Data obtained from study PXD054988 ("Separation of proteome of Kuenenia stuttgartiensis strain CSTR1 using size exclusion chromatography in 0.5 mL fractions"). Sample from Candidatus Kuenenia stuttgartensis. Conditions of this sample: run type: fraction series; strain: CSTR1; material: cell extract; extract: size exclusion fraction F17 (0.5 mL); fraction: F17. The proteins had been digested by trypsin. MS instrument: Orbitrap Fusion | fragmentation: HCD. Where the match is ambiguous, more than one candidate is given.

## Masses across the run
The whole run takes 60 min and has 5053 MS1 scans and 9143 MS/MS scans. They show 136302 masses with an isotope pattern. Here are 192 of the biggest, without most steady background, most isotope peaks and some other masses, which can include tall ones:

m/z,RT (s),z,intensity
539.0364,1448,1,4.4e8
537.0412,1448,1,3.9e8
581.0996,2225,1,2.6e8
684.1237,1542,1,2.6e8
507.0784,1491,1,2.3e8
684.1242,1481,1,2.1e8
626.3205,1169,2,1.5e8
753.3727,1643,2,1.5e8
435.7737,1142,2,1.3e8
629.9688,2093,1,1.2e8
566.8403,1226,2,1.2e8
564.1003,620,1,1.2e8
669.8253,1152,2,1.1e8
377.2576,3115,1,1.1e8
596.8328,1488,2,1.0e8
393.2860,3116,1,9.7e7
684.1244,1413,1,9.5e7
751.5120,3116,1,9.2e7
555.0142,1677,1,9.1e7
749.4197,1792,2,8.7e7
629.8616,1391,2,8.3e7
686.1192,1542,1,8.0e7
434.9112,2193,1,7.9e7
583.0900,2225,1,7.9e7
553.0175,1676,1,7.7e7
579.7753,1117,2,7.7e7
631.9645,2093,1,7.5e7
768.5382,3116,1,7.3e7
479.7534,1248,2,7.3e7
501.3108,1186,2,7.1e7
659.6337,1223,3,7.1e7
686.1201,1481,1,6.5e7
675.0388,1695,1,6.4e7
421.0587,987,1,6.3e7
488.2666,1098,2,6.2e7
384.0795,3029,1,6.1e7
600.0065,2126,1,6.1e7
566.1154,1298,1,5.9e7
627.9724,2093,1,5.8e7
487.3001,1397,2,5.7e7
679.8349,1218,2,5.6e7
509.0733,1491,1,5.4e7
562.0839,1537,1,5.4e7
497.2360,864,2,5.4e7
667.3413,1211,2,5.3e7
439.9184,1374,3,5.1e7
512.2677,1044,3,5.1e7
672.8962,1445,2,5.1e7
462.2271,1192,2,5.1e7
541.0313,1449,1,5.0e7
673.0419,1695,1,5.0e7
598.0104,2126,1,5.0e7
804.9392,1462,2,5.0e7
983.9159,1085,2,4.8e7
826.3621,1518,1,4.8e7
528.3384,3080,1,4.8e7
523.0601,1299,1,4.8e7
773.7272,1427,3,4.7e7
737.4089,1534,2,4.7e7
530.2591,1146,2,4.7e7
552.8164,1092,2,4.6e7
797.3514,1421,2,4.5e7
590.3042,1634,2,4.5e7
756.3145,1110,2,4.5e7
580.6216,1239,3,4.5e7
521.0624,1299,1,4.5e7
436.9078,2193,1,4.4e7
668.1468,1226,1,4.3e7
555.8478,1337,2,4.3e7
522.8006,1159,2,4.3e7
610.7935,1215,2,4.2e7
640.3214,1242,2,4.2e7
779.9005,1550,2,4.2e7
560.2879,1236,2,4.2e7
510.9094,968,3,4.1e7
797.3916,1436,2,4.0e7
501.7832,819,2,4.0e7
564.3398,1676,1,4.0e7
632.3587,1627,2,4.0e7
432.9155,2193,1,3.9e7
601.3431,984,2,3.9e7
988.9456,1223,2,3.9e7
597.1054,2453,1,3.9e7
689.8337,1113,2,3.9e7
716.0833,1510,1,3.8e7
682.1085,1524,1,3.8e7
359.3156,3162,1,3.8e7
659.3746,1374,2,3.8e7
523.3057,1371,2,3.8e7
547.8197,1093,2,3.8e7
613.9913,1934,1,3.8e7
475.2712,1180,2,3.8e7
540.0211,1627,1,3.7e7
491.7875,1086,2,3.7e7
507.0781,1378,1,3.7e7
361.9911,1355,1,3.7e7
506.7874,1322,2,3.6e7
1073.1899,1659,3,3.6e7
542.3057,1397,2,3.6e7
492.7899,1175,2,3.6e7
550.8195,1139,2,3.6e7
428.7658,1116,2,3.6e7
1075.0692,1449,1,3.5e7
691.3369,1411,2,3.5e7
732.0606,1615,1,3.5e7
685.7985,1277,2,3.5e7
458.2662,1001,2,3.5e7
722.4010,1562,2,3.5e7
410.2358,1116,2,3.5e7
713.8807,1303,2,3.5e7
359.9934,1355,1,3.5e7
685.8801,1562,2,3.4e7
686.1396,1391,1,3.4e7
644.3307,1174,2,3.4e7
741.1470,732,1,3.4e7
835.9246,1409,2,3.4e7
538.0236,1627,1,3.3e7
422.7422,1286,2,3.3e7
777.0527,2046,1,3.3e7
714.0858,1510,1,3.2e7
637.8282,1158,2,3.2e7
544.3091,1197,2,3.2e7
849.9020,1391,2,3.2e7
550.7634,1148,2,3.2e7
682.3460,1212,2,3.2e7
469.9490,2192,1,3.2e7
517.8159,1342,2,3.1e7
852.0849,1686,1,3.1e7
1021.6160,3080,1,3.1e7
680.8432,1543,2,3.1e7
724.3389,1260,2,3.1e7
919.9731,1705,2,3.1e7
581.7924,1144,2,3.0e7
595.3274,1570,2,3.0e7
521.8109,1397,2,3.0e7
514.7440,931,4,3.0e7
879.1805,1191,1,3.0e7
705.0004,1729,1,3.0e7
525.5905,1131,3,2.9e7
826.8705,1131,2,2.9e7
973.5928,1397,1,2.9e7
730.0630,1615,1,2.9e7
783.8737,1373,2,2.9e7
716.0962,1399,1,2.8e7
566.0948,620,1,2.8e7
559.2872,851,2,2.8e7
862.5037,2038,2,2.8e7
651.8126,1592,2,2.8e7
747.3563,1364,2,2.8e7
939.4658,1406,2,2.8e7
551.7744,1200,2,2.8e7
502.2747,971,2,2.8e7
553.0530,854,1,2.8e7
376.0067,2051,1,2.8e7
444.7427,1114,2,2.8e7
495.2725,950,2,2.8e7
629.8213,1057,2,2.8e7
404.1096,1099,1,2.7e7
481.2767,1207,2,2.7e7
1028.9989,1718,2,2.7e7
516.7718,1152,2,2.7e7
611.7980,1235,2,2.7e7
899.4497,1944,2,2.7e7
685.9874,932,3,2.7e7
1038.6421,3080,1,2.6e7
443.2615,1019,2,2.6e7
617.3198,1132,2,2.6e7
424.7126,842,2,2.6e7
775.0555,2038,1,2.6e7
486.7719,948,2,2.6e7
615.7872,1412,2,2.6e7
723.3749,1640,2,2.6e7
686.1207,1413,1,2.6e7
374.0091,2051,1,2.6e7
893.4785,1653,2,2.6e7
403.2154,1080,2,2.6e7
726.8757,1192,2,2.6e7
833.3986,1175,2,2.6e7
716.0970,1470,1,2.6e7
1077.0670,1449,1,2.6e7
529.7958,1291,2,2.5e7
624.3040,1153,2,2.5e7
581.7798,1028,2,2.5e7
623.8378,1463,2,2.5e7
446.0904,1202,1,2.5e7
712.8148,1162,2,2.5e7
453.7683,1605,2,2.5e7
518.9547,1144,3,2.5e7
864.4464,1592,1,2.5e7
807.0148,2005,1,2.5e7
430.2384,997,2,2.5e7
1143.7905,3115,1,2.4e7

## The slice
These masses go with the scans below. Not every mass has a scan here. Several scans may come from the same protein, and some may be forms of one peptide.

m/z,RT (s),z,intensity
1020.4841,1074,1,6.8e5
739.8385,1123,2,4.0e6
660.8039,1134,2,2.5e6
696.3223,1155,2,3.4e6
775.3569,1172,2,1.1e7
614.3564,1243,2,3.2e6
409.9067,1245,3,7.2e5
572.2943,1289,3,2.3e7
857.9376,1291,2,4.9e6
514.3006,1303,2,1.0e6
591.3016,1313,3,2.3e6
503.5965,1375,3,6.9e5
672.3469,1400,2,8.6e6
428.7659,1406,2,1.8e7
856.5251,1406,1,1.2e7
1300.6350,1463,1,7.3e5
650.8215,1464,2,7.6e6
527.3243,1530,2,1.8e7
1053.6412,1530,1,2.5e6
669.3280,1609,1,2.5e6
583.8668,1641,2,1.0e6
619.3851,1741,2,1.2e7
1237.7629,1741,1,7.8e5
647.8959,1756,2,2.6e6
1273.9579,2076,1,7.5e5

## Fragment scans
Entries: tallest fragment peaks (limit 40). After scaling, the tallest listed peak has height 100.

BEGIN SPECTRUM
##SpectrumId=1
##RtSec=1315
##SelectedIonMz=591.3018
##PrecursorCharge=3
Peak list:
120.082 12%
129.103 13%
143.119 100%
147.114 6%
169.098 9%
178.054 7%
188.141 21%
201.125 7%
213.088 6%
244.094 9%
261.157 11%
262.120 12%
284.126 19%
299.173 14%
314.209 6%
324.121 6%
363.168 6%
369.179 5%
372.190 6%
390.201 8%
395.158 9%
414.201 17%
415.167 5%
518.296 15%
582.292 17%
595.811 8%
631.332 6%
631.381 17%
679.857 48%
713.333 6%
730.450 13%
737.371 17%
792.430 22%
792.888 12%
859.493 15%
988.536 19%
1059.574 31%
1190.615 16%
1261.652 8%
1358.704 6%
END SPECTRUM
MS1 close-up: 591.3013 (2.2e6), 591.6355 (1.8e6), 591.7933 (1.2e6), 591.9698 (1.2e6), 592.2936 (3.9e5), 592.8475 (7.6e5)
Sequence: [Carbamidomethyl]-IQDPAMAEEVLKENK [0.70]; alternatively something else [0.30]
Protein: Similar to NADH oxidase (kustd1906, Q1PZY3, Kuenenia stuttgartiensis), if the peptide is right
Assigned peaks:
  147.114 y1 +K
  261.157 y2 +N
  390.201 y3 +E
  518.296 y4 +K
  631.381 y5 +L
  730.450 y6 +V
  859.493 y7 +E
  988.536 y8 +E
  1059.574 y9 +A
  1190.615 y10 +M
  595.811 y10++
  1261.652 y11 +A
  631.332 y11++
  1358.704 y12 +P
  679.857 y12++
  737.371 y13++ +D
  299.173 b2 +[Carbamidomethyl]-IQ
  414.201 b3 +D
  582.292 b5 +PA
  713.333 b6 +M
  129.103 y1-H2O
  372.190 y3-H2O
  792.888 y14-NH3++
  143.119 a1
  169.098 PA internal
  213.088 DP internal
  244.094 QD internal
  284.126 DPA internal
  415.167 DPAM internal

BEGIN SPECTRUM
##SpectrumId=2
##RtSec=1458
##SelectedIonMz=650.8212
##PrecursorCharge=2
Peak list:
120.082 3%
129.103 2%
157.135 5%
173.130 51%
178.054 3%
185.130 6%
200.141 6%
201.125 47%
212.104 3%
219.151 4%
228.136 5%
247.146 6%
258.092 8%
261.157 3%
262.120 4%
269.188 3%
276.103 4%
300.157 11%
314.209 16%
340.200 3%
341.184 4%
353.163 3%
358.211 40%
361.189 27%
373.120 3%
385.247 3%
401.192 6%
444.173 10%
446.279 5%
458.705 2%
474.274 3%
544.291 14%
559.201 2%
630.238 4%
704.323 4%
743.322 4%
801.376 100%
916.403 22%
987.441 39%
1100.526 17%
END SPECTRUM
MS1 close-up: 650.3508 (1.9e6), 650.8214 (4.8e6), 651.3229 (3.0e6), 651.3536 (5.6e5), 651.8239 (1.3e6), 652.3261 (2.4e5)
Sequence: SLIADPC[Carbamidomethyl]WPNK [0.99]
Protein: Similar to NADH oxidase (kustd1906, Q1PZY3, Kuenenia stuttgartiensis)
Assigned peaks:
  261.157 y2 +NK
  358.211 y3 +P
  544.291 y4 +W
  704.323 y5 +C[Carbamidomethyl]
  801.376 y6 +P
  401.192 y6++
  916.403 y7 +D
  458.705 y7++
  987.441 y8 +A
  1100.526 y9 +I
  201.125 b2 +SL
  314.209 b3 +I
  385.247 b4 +A
  129.103 y1-H2O
  340.200 y3-H2O
  341.184 y3-NH3
  173.130 a2
  157.135 IA-CO internal
  185.130 IA internal
  212.104 PN internal
  258.092 PC[Carbamidomethyl] internal
  300.157 IAD internal
  373.120 DPC[Carbamidomethyl] internal
  444.173 PC[Carbamidomethyl]W internal
  559.201 DPC[Carbamidomethyl]W internal

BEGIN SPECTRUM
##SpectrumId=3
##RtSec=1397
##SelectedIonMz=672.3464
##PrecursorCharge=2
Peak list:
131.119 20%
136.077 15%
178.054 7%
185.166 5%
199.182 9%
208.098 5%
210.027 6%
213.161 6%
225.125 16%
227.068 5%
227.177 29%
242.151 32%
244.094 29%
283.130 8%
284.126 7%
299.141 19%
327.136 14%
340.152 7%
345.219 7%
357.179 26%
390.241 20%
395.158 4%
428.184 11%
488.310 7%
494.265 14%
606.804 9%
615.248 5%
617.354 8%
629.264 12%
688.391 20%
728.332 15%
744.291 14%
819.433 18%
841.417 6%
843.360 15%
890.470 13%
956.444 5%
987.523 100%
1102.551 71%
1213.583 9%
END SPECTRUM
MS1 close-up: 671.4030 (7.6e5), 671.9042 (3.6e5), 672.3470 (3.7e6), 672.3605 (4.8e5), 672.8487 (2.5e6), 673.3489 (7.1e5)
Sequence: IQDPAMAEEVLK [0.99]
Protein: Similar to NADH oxidase (kustd1906, Q1PZY3, Kuenenia stuttgartiensis)
Assigned peaks:
  488.310 y4
  617.354 y5 +E
  688.391 y6 +A
  819.433 y7 +M
  890.470 y8 +A
  987.523 y9 +P
  494.265 y9++
  1102.551 y10 +D
  242.151 b2 +IQ
  357.179 b3 +D
  1213.583 y11-NH3
  606.804 y11-H2O++
  225.125 b2-NH3
  340.152 b3-NH3
  185.166 VL-CO internal
  213.161 VL internal
  244.094 QD internal
  284.126 DPA internal
  629.264 PAMAEE internal

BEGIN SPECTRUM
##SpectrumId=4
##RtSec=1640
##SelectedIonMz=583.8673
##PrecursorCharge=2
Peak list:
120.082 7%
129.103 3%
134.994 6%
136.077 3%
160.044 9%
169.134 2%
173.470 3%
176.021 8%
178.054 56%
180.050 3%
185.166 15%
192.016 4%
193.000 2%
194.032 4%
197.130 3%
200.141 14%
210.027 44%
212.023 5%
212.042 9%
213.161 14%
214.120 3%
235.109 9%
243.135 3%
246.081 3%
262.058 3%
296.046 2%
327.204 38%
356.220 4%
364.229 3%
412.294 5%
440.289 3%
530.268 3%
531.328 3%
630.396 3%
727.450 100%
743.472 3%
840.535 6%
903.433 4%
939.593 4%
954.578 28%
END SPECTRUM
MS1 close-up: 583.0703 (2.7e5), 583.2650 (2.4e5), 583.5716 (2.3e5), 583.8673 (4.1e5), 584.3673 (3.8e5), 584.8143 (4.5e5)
Sequence: IVNIPVLSVGR [0.99]
Protein: Similar to NADH oxidase (kustd1906, Q1PZY3, Kuenenia stuttgartiensis)
Assigned peaks:
  531.328 y5
  630.396 y6 +V
  727.450 y7 +P
  364.229 y7++
  840.535 y8 +I
  954.578 y9 +N
  213.161 b2 +IV
  327.204 b3 +N
  440.289 b4 +I
  185.166 a2
  412.294 a4
  169.134 PV-CO internal
  197.130 PV internal
  214.120 VN internal

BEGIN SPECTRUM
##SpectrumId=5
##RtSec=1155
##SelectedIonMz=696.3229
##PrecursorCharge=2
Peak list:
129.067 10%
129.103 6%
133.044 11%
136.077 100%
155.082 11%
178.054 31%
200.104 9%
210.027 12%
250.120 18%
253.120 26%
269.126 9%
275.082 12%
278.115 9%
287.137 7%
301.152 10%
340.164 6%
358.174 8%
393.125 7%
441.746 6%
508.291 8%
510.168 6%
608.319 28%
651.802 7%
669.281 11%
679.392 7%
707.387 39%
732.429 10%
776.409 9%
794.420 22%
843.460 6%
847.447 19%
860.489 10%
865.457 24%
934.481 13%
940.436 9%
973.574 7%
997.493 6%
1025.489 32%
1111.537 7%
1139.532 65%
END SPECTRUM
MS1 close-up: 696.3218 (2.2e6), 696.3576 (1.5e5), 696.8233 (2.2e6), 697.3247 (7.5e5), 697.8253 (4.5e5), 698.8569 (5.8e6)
Sequence: AGASAIHVSAC[Carbamidomethyl]NYA [0.99]
Protein: Similar to NADH oxidase (kustd1906, Q1PZY3, Kuenenia stuttgartiensis)
Assigned peaks:
  253.120 y2 +YA
  129.067 b2 +AG
  200.104 b3 +A
  287.137 b4 +S
  358.174 b5 +A
  608.319 b7 +IH
  707.387 b8 +V
  794.420 b9 +S
  865.457 b10 +A
  1025.489 b11 +C[Carbamidomethyl]
  1139.532 b12 +N
  651.802 b13++ +Y
  510.168 y4-NH3
  269.126 b4-H2O
  340.164 b5-H2O
  776.409 b9-H2O
  847.447 b10-H2O
  679.392 a8
  997.493 a11
  1111.537 a12
  250.120 NY-CO internal
  275.082 C[Carbamidomethyl]N internal
  278.115 NY internal
  133.044 imm. C(cam)
  136.077 imm. Y

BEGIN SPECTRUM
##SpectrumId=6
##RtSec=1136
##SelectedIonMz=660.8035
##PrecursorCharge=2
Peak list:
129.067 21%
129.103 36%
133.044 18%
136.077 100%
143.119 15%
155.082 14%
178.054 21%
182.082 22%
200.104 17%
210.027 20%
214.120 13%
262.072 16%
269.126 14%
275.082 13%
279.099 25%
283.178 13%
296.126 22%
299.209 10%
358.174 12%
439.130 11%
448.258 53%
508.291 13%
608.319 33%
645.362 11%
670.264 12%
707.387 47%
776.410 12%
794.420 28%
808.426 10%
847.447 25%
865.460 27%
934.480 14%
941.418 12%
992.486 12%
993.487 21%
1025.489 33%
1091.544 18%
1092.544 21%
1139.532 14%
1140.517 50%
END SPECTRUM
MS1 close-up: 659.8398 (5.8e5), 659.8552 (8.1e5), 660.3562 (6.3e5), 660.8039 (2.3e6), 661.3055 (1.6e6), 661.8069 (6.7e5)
Against scan 5, this peptide measures about 71.04 Da lighter. Recurring here: that scan's b3, b5, b7, b8, b9, b10, b11 and b12. Shifted by that mass: scan 5's y2 to 182.082 (y1 here).
Sequence: AGASAIHVSAC[Carbamidomethyl]NY [0.99]
Protein: Similar to NADH oxidase (kustd1906, Q1PZY3, Kuenenia stuttgartiensis)
Assigned peaks:
  182.082 y1 +Y
  296.126 y2 +N
  129.067 b2 +AG
  200.104 b3 +A
  358.174 b5 +SA
  608.319 b7 +IH
  707.387 b8 +V
  794.420 b9 +S
  865.460 b10 +A
  1025.489 b11 +C[Carbamidomethyl]
  1139.532 b12 +N
  279.099 y2-NH3
  439.130 y3-NH3
  269.126 b4-H2O
  776.410 b9-H2O
  847.447 b10-H2O
  275.082 C[Carbamidomethyl]N internal
  133.044 imm. C(cam)
  136.077 imm. Y

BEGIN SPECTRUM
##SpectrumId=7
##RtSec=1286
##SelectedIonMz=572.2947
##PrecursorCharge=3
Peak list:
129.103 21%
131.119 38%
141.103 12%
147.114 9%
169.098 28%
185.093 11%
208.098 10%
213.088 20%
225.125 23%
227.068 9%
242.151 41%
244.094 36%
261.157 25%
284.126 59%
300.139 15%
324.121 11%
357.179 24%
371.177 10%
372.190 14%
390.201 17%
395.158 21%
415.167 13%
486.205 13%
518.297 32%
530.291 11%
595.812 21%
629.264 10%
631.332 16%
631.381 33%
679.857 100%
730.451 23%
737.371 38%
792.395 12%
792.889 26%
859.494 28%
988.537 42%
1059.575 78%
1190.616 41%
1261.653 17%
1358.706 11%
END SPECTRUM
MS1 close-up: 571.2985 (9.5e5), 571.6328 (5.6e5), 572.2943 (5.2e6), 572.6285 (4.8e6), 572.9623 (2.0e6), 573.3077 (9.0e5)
Against scan 3, the neutral mass is about 371.18 Da heavier. The peaks in common include scan 3's b2 and b3. Moved by the same mass: scan 3's y4 to 859.494 (y7 here), y5 to 988.537 (y8 here), y6 to 1059.575 (y9 here), y7 to 1190.616 (y10 here), y8 to 1261.653 (y11 here).
Sequence: IQDPAMAEEVLKENK [0.99]
Protein: Similar to NADH oxidase (kustd1906, Q1PZY3, Kuenenia stuttgartiensis)
Assigned peaks:
  147.114 y1 +K
  261.157 y2 +N
  390.201 y3 +E
  518.297 y4 +K
  631.381 y5 +L
  730.451 y6 +V
  859.494 y7 +E
  988.537 y8 +E
  1059.575 y9 +A
  530.291 y9++
  1190.616 y10 +M
  595.812 y10++
  1261.653 y11 +A
  631.332 y11++
  1358.706 y12 +P
  679.857 y12++
  737.371 y13++ +D
  242.151 b2 +IQ
  357.179 b3 +D
  129.103 y1-H2O
  372.190 y3-H2O
  792.395 y14-H2O++
  792.889 y14-NH3++
  225.125 b2-NH3
  141.103 PA-CO internal
  169.098 PA internal
  185.093 DP-CO internal
  213.088 DP internal
  244.094 QD internal
  284.126 DPA internal
  300.139 PAM internal
  371.177 PAMA internal
  415.167 DPAM internal
  629.264 PAMAEE internal

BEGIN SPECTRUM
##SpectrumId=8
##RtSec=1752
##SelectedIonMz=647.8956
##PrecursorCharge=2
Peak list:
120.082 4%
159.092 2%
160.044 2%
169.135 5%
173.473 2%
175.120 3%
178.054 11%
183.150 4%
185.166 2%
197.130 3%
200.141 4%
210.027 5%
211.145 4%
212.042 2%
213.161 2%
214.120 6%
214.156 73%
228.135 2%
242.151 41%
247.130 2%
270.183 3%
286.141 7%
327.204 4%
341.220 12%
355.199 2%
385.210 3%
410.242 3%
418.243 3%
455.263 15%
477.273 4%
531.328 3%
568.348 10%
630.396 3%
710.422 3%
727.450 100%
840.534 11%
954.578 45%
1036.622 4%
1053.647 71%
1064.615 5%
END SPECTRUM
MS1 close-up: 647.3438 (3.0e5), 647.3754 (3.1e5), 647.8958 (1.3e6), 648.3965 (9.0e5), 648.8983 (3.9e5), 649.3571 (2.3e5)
Compared with scan 4, this peptide measures about 128.06 Da heavier. Shared peaks include scan 4's y5, y6, y7, y8 and y9. Shifted by that mass: that scan's b2 to 341.220 (b3 here), b3 to 455.263 (b4 here), b4 to 568.348 (b5 here).
Sequence: [Carbamidomethyl]-AIVNIPVLSVGR [0.70]; alternatively something else [0.30]
Protein: Similar to NADH oxidase (kustd1906, Q1PZY3, Kuenenia stuttgartiensis), if the peptide is right
Assigned peaks:
  175.120 y1 +R
  418.243 y4 +SVG
  531.328 y5 +L
  630.396 y6 +V
  727.450 y7 +P
  840.534 y8 +I
  954.578 y9 +N
  1053.647 y10 +V
  242.151 b2 +[Carbamidomethyl]-AI
  341.220 b3 +V
  455.263 b4 +N
  568.348 b5 +I
  710.422 y7-NH3
  1036.622 y10-NH3
  214.156 a2
  169.135 PV-CO internal
  183.150 IP-CO internal
  185.166 IV-CO internal
  197.130 PV internal
  200.141 NI-CO internal
  211.145 IP internal
  213.161 IV internal
  214.120 VN internal
  228.135 NI internal
  327.204 IVN internal

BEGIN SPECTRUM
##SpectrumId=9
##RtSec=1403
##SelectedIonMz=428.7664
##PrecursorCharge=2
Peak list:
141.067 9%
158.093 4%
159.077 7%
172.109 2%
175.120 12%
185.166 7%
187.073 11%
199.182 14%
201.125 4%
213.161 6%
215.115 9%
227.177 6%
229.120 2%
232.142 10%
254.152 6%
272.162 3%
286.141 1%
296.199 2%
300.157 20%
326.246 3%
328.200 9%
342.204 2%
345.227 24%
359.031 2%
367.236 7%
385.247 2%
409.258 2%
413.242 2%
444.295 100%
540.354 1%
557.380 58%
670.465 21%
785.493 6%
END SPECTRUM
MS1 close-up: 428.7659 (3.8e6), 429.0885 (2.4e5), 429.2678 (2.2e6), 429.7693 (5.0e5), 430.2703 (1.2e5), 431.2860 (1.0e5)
Sequence: ADLIVLGR [0.99]
Protein: Similar to NADH oxidase (kustd1906, Q1PZY3, Kuenenia stuttgartiensis)
Assigned peaks:
  175.120 y1 +R
  232.142 y2 +G
  345.227 y3 +L
  444.295 y4 +V
  557.380 y5 +I
  670.465 y6 +L
  785.493 y7 +D
  187.073 b2 +AD
  300.157 b3 +L
  413.242 b4 +I
  158.093 y1-NH3
  215.115 y2-NH3
  328.200 y3-NH3
  540.354 y5-NH3
  159.077 a2
  272.162 a3
  385.247 a4
  185.166 IV-CO internal
  199.182 LI-CO internal
  201.125 DL-CO internal
  213.161 IV internal
  227.177 LI internal
  229.120 DL internal
  326.246 LIV internal
  342.204 DLI internal

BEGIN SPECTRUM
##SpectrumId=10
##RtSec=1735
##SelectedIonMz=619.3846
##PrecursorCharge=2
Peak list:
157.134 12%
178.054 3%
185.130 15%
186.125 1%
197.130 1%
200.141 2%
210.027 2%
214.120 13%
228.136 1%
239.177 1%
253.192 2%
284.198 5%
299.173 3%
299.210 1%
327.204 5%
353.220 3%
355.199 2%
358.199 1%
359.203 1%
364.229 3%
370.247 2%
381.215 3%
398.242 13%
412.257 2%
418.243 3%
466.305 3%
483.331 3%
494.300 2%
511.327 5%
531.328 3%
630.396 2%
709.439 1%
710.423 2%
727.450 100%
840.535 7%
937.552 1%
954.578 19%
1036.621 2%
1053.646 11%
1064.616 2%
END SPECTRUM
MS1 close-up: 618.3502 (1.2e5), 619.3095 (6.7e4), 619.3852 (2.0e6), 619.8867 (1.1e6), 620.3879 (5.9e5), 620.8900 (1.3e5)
Against scan 4, the neutral mass is about 71.03 Da heavier. Shared peaks include scan 4's y5, y6, y7, y7++, y8 and y9. Shifted by that mass: scan 4's b2 to 284.198 (b3 here), b3 to 398.242 (b4 here), b4 to 511.327 (b5 here).
Sequence: AIVNIPVLSVGR [0.99]
Protein: Similar to NADH oxidase (kustd1906, Q1PZY3, Kuenenia stuttgartiensis)
Assigned peaks:
  418.243 y4
  531.328 y5 +L
  630.396 y6 +V
  727.450 y7 +P
  364.229 y7++
  840.535 y8 +I
  954.578 y9 +N
  1053.646 y10 +V
  185.130 b2 +AI
  284.198 b3 +V
  398.242 b4 +N
  511.327 b5 +I
  709.439 y7-H2O
  710.423 y7-NH3
  412.257 y8-NH3++
  937.552 y9-NH3
  1036.621 y10-NH3
  381.215 b4-NH3
  494.300 b5-NH3
  157.134 a2
  370.247 a4
  483.331 a5
  186.125 VN-CO internal
  197.130 PV internal
  200.141 NI-CO internal
  214.120 VN internal
  228.136 NI internal
  327.204 IVN internal

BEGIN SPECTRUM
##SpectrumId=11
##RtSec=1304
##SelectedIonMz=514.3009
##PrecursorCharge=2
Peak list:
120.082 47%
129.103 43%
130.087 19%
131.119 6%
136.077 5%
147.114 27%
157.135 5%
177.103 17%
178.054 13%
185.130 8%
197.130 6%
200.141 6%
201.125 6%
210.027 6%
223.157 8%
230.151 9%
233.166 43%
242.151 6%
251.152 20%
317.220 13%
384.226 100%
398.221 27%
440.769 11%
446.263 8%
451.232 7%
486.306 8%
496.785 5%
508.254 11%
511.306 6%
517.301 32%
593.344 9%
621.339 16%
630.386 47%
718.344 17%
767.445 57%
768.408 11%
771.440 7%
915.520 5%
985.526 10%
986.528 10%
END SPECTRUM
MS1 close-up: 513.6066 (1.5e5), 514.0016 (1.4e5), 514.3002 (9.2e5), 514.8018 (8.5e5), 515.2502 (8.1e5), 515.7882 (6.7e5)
Sequence: FIHLAEGIK [0.99]
Protein: Similar to NADH oxidase (kustd1906, Q1PZY3, Kuenenia stuttgartiensis)
Assigned peaks:
  147.114 y1 +K
  317.220 y3 +GI
  446.263 y4 +E
  517.301 y5 +A
  630.386 y6 +L
  767.445 y7 +H
  384.226 y7++
  440.769 y8++ +I
  398.221 b3 +FIH
  511.306 b4 +L
  768.408 b7 +AEG
  129.103 y1-H2O
  130.087 y1-NH3
  233.166 a2
  157.135 LA-CO internal
  185.130 LA internal
  223.157 IH-CO internal
  251.152 IH internal
  451.232 HLAE internal
  120.082 imm. F

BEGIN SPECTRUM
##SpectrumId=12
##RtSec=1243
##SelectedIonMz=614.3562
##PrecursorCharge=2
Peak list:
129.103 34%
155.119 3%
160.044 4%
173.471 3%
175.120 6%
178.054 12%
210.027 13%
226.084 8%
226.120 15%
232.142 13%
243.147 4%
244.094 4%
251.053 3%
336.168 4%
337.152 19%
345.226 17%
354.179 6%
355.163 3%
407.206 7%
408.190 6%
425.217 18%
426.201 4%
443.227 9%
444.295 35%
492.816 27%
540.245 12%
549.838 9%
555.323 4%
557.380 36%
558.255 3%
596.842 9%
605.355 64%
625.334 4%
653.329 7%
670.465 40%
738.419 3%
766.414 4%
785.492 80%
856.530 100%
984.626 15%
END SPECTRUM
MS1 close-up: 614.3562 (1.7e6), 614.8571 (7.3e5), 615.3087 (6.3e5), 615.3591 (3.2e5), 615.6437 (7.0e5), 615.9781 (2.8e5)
Compared with scan 9, this peptide measures about 371.18 Da heavier. The peaks in common include scan 9's y1, y2, y3, y4, y5, y6 and y7. Shifted by that mass: scan 9's b2 to 558.255 (b5 here).
Sequence: ENKADLIVLGR [0.99]
Protein: Similar to NADH oxidase (kustd1906, Q1PZY3, Kuenenia stuttgartiensis)
Assigned peaks:
  175.120 y1 +R
  232.142 y2 +G
  345.226 y3 +L
  444.295 y4 +V
  557.380 y5 +I
  670.465 y6 +L
  785.492 y7 +D
  856.530 y8 +A
  984.626 y9 +K
  492.816 y9++
  549.838 y10++ +N
  244.094 b2 +EN
  443.227 b4 +KA
  558.255 b5 +D
  226.084 b2-H2O
  354.179 b3-H2O
  355.163 b3-NH3
  425.217 b4-H2O
  426.201 b4-NH3
  540.245 b5-H2O
  653.329 b6-H2O
  766.414 b7-H2O
  605.355 precursor-H2O++
  243.147 NK internal

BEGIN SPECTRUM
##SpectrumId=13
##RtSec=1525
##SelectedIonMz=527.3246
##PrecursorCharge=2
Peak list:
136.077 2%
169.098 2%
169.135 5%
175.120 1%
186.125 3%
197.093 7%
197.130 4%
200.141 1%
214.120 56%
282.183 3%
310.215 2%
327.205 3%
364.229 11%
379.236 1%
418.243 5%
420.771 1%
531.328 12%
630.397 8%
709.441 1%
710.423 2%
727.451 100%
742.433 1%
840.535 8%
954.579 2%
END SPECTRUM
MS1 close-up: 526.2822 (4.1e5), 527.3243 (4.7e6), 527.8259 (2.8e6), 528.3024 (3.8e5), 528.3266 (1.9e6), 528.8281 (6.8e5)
Against scan 4, this peptide measures about 113.09 Da lighter. Recurring here: scan 4's y5, y6, y7, y7++, y8 and y9. Shifted by that mass: that scan's b3 to 214.120 (b2 here), b4 to 327.205 (b3 here).
Sequence: VNIPVLSVGR [0.99]
Protein: Similar to NADH oxidase (kustd1906, Q1PZY3, Kuenenia stuttgartiensis)
Assigned peaks:
  175.120 y1 +R
  418.243 y4 +SVG
  531.328 y5 +L
  630.397 y6 +V
  727.451 y7 +P
  364.229 y7++
  840.535 y8 +I
  420.771 y8++
  954.579 y9 +N
  214.120 b2 +VN
  327.205 b3 +I
  709.441 y7-H2O
  710.423 y7-NH3
  197.093 b2-NH3
  186.125 a2
  169.135 PV-CO internal
  197.130 PV internal
  310.215 IPV internal

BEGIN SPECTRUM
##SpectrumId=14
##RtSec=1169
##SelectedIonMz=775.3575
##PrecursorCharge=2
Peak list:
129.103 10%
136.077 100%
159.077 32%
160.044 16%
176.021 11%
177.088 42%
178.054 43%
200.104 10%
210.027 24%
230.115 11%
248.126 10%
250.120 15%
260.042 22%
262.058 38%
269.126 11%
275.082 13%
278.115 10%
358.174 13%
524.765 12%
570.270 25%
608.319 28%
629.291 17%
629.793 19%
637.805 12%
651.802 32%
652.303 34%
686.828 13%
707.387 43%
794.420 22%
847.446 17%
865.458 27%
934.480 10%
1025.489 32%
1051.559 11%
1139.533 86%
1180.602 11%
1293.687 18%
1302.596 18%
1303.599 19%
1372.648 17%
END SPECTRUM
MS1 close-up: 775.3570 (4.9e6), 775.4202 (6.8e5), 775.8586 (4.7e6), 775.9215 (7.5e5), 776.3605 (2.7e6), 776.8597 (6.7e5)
Compared with scan 5, this peptide measures about 158.07 Da heavier. Recurring here: that scan's b5, b7, b8, b9, b10, b11, b12 and b13++.
Sequence: AGASAIHVSAC[Carbamidomethyl]NYASA [0.99]
Protein: Similar to NADH oxidase (kustd1906, Q1PZY3, Kuenenia stuttgartiensis)
Assigned peaks:
  177.088 y2 +SA
  248.126 y3 +A
  200.104 b3 +AGA
  358.174 b5 +SA
  608.319 b7 +IH
  707.387 b8 +V
  794.420 b9 +S
  865.458 b10 +A
  1025.489 b11 +C[Carbamidomethyl]
  1139.533 b12 +N
  570.270 b12++
  1302.596 b13 +Y
  651.802 b13++
  159.077 y2-H2O
  230.115 y3-H2O
  269.126 b4-H2O
  847.446 b10-H2O
  250.120 NY-CO internal
  275.082 C[Carbamidomethyl]N internal
  278.115 NY internal
  136.077 imm. Y
  652.303 b13++ 13C
  1303.599 b13 13C

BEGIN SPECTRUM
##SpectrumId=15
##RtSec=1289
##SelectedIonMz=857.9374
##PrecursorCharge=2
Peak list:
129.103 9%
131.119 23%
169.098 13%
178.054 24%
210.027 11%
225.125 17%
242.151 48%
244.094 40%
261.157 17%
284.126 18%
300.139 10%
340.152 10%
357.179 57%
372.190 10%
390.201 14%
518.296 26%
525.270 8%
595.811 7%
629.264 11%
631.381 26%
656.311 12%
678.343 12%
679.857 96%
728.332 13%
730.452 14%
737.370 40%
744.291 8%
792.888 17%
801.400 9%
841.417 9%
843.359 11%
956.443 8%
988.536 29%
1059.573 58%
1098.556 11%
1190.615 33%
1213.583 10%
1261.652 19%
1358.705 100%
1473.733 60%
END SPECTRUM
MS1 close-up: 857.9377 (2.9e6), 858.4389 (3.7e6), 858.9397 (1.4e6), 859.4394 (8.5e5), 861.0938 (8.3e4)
Same neutral mass as scan 7, at another charge and at about the same time. Shared peaks include that scan's y8, y9, y10, y10++, y11, y12, y12++ and y13++.
Sequence: IQDPAMAEEVLKENK [0.99]
Protein: Similar to NADH oxidase (kustd1906, Q1PZY3, Kuenenia stuttgartiensis)
Assigned peaks:
  261.157 y2 +NK
  390.201 y3 +E
  518.296 y4 +K
  631.381 y5 +L
  730.452 y6 +V
  988.536 y8 +EE
  1059.573 y9 +A
  1190.615 y10 +M
  595.811 y10++
  1261.652 y11 +A
  1358.705 y12 +P
  679.857 y12++
  1473.733 y13 +D
  737.370 y13++
  801.400 y14++ +Q
  242.151 b2 +IQ
  357.179 b3 +D
  525.270 b5 +PA
  656.311 b6 +M
  129.103 y1-H2O
  372.190 y3-H2O
  792.888 y14-NH3++
  225.125 b2-NH3
  340.152 b3-NH3
  169.098 PA internal
  244.094 QD internal
  284.126 DPA internal
  300.139 PAM internal
  629.264 PAMAEE internal

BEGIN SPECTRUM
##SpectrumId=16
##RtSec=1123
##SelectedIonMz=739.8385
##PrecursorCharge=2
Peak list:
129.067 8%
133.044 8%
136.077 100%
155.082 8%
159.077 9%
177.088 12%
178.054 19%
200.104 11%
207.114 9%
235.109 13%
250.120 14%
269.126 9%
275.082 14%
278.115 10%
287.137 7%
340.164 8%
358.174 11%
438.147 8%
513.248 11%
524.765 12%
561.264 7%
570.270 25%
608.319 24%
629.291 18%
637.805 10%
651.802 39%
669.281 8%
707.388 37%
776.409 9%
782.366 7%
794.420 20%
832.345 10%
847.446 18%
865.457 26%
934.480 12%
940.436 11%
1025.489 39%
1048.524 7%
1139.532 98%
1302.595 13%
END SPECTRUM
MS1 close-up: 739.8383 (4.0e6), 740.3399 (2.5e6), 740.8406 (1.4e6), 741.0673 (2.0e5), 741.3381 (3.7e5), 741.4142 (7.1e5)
Against scan 14, the neutral mass is about 71.04 Da lighter. The peaks in common include scan 14's b8, b9, b10, b11, b12, b12++, b13 and b13++. Moved by the same mass: that scan's y3 to 177.088 (y2 here).
Sequence: AGASAIHVSAC[Carbamidomethyl]NYAS [0.99]
Protein: Similar to NADH oxidase (kustd1906, Q1PZY3, Kuenenia stuttgartiensis)
Assigned peaks:
  177.088 y2 +AS
  561.264 y10++
  129.067 b2 +AG
  200.104 b3 +A
  287.137 b4 +S
  358.174 b5 +A
  608.319 b7 +IH
  707.388 b8 +V
  794.420 b9 +S
  865.457 b10 +A
  1025.489 b11 +C[Carbamidomethyl]
  513.248 b11++
  1139.532 b12 +N
  570.270 b12++
  1302.595 b13 +Y
  651.802 b13++
  159.077 y2-H2O
  269.126 b4-H2O
  340.164 b5-H2O
  776.409 b9-H2O
  847.446 b10-H2O
  207.114 YA-CO internal
  235.109 YA internal
  250.120 NY-CO internal
  275.082 C[Carbamidomethyl]N internal
  278.115 NY internal
  438.147 C[Carbamidomethyl]NY internal
  133.044 imm. C(cam)
  136.077 imm. Y

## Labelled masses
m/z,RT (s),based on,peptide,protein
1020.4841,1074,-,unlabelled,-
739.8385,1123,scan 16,AGASAIHVSAC[Carbamidomethyl]NYAS,Similar to NADH oxidase (Q1PZY3)
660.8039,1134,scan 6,AGASAIHVSAC[Carbamidomethyl]NY,Similar to NADH oxidase (Q1PZY3)
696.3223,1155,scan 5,AGASAIHVSAC[Carbamidomethyl]NYA,Similar to NADH oxidase (Q1PZY3)
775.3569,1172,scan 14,AGASAIHVSAC[Carbamidomethyl]NYASA,Similar to NADH oxidase (Q1PZY3)
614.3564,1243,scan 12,ENKADLIVLGR,Similar to NADH oxidase (Q1PZY3)
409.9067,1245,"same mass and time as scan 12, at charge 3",ENKADLIVLGR,Similar to NADH oxidase (Q1PZY3)
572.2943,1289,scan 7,IQDPAMAEEVLKENK,Similar to NADH oxidase (Q1PZY3)
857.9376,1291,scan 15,IQDPAMAEEVLKENK,Similar to NADH oxidase (Q1PZY3)
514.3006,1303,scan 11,FIHLAEGIK,Similar to NADH oxidase (Q1PZY3)
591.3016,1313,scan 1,[Carbamidomethyl]-IQDPAMAEEVLKENK (uncertain),"Similar to NADH oxidase (Q1PZY3), if the peptide is right"
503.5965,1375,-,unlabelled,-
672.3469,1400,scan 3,IQDPAMAEEVLK,Similar to NADH oxidase (Q1PZY3)
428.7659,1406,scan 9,ADLIVLGR,Similar to NADH oxidase (Q1PZY3)
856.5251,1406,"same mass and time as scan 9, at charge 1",ADLIVLGR,Similar to NADH oxidase (Q1PZY3)
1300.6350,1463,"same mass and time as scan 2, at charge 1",SLIADPC[Carbamidomethyl]WPNK,Similar to NADH oxidase (Q1PZY3)
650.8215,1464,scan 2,SLIADPC[Carbamidomethyl]WPNK,Similar to NADH oxidase (Q1PZY3)
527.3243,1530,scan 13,VNIPVLSVGR,Similar to NADH oxidase (Q1PZY3)
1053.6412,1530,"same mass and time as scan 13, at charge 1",VNIPVLSVGR,Similar to NADH oxidase (Q1PZY3)
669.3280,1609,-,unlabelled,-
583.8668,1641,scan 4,IVNIPVLSVGR,Similar to NADH oxidase (Q1PZY3)
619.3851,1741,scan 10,AIVNIPVLSVGR,Similar to NADH oxidase (Q1PZY3)
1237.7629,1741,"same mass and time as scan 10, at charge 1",AIVNIPVLSVGR,Similar to NADH oxidase (Q1PZY3)
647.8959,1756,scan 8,[Carbamidomethyl]-AIVNIPVLSVGR (uncertain),"Similar to NADH oxidase (Q1PZY3), if the peptide is right"
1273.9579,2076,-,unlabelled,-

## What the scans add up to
- Scans 2, 3, 4, 5, 6, 7, 9, 10, 11, 12, 13, 14, 15 and 16: 13 peptides of Similar to NADH oxidase (kustd1906, Q1PZY3, Kuenenia stuttgartiensis). These scans cover residues 265-280 and 294-348 of its 659 residues. Scans 1 and 8 may belong here too.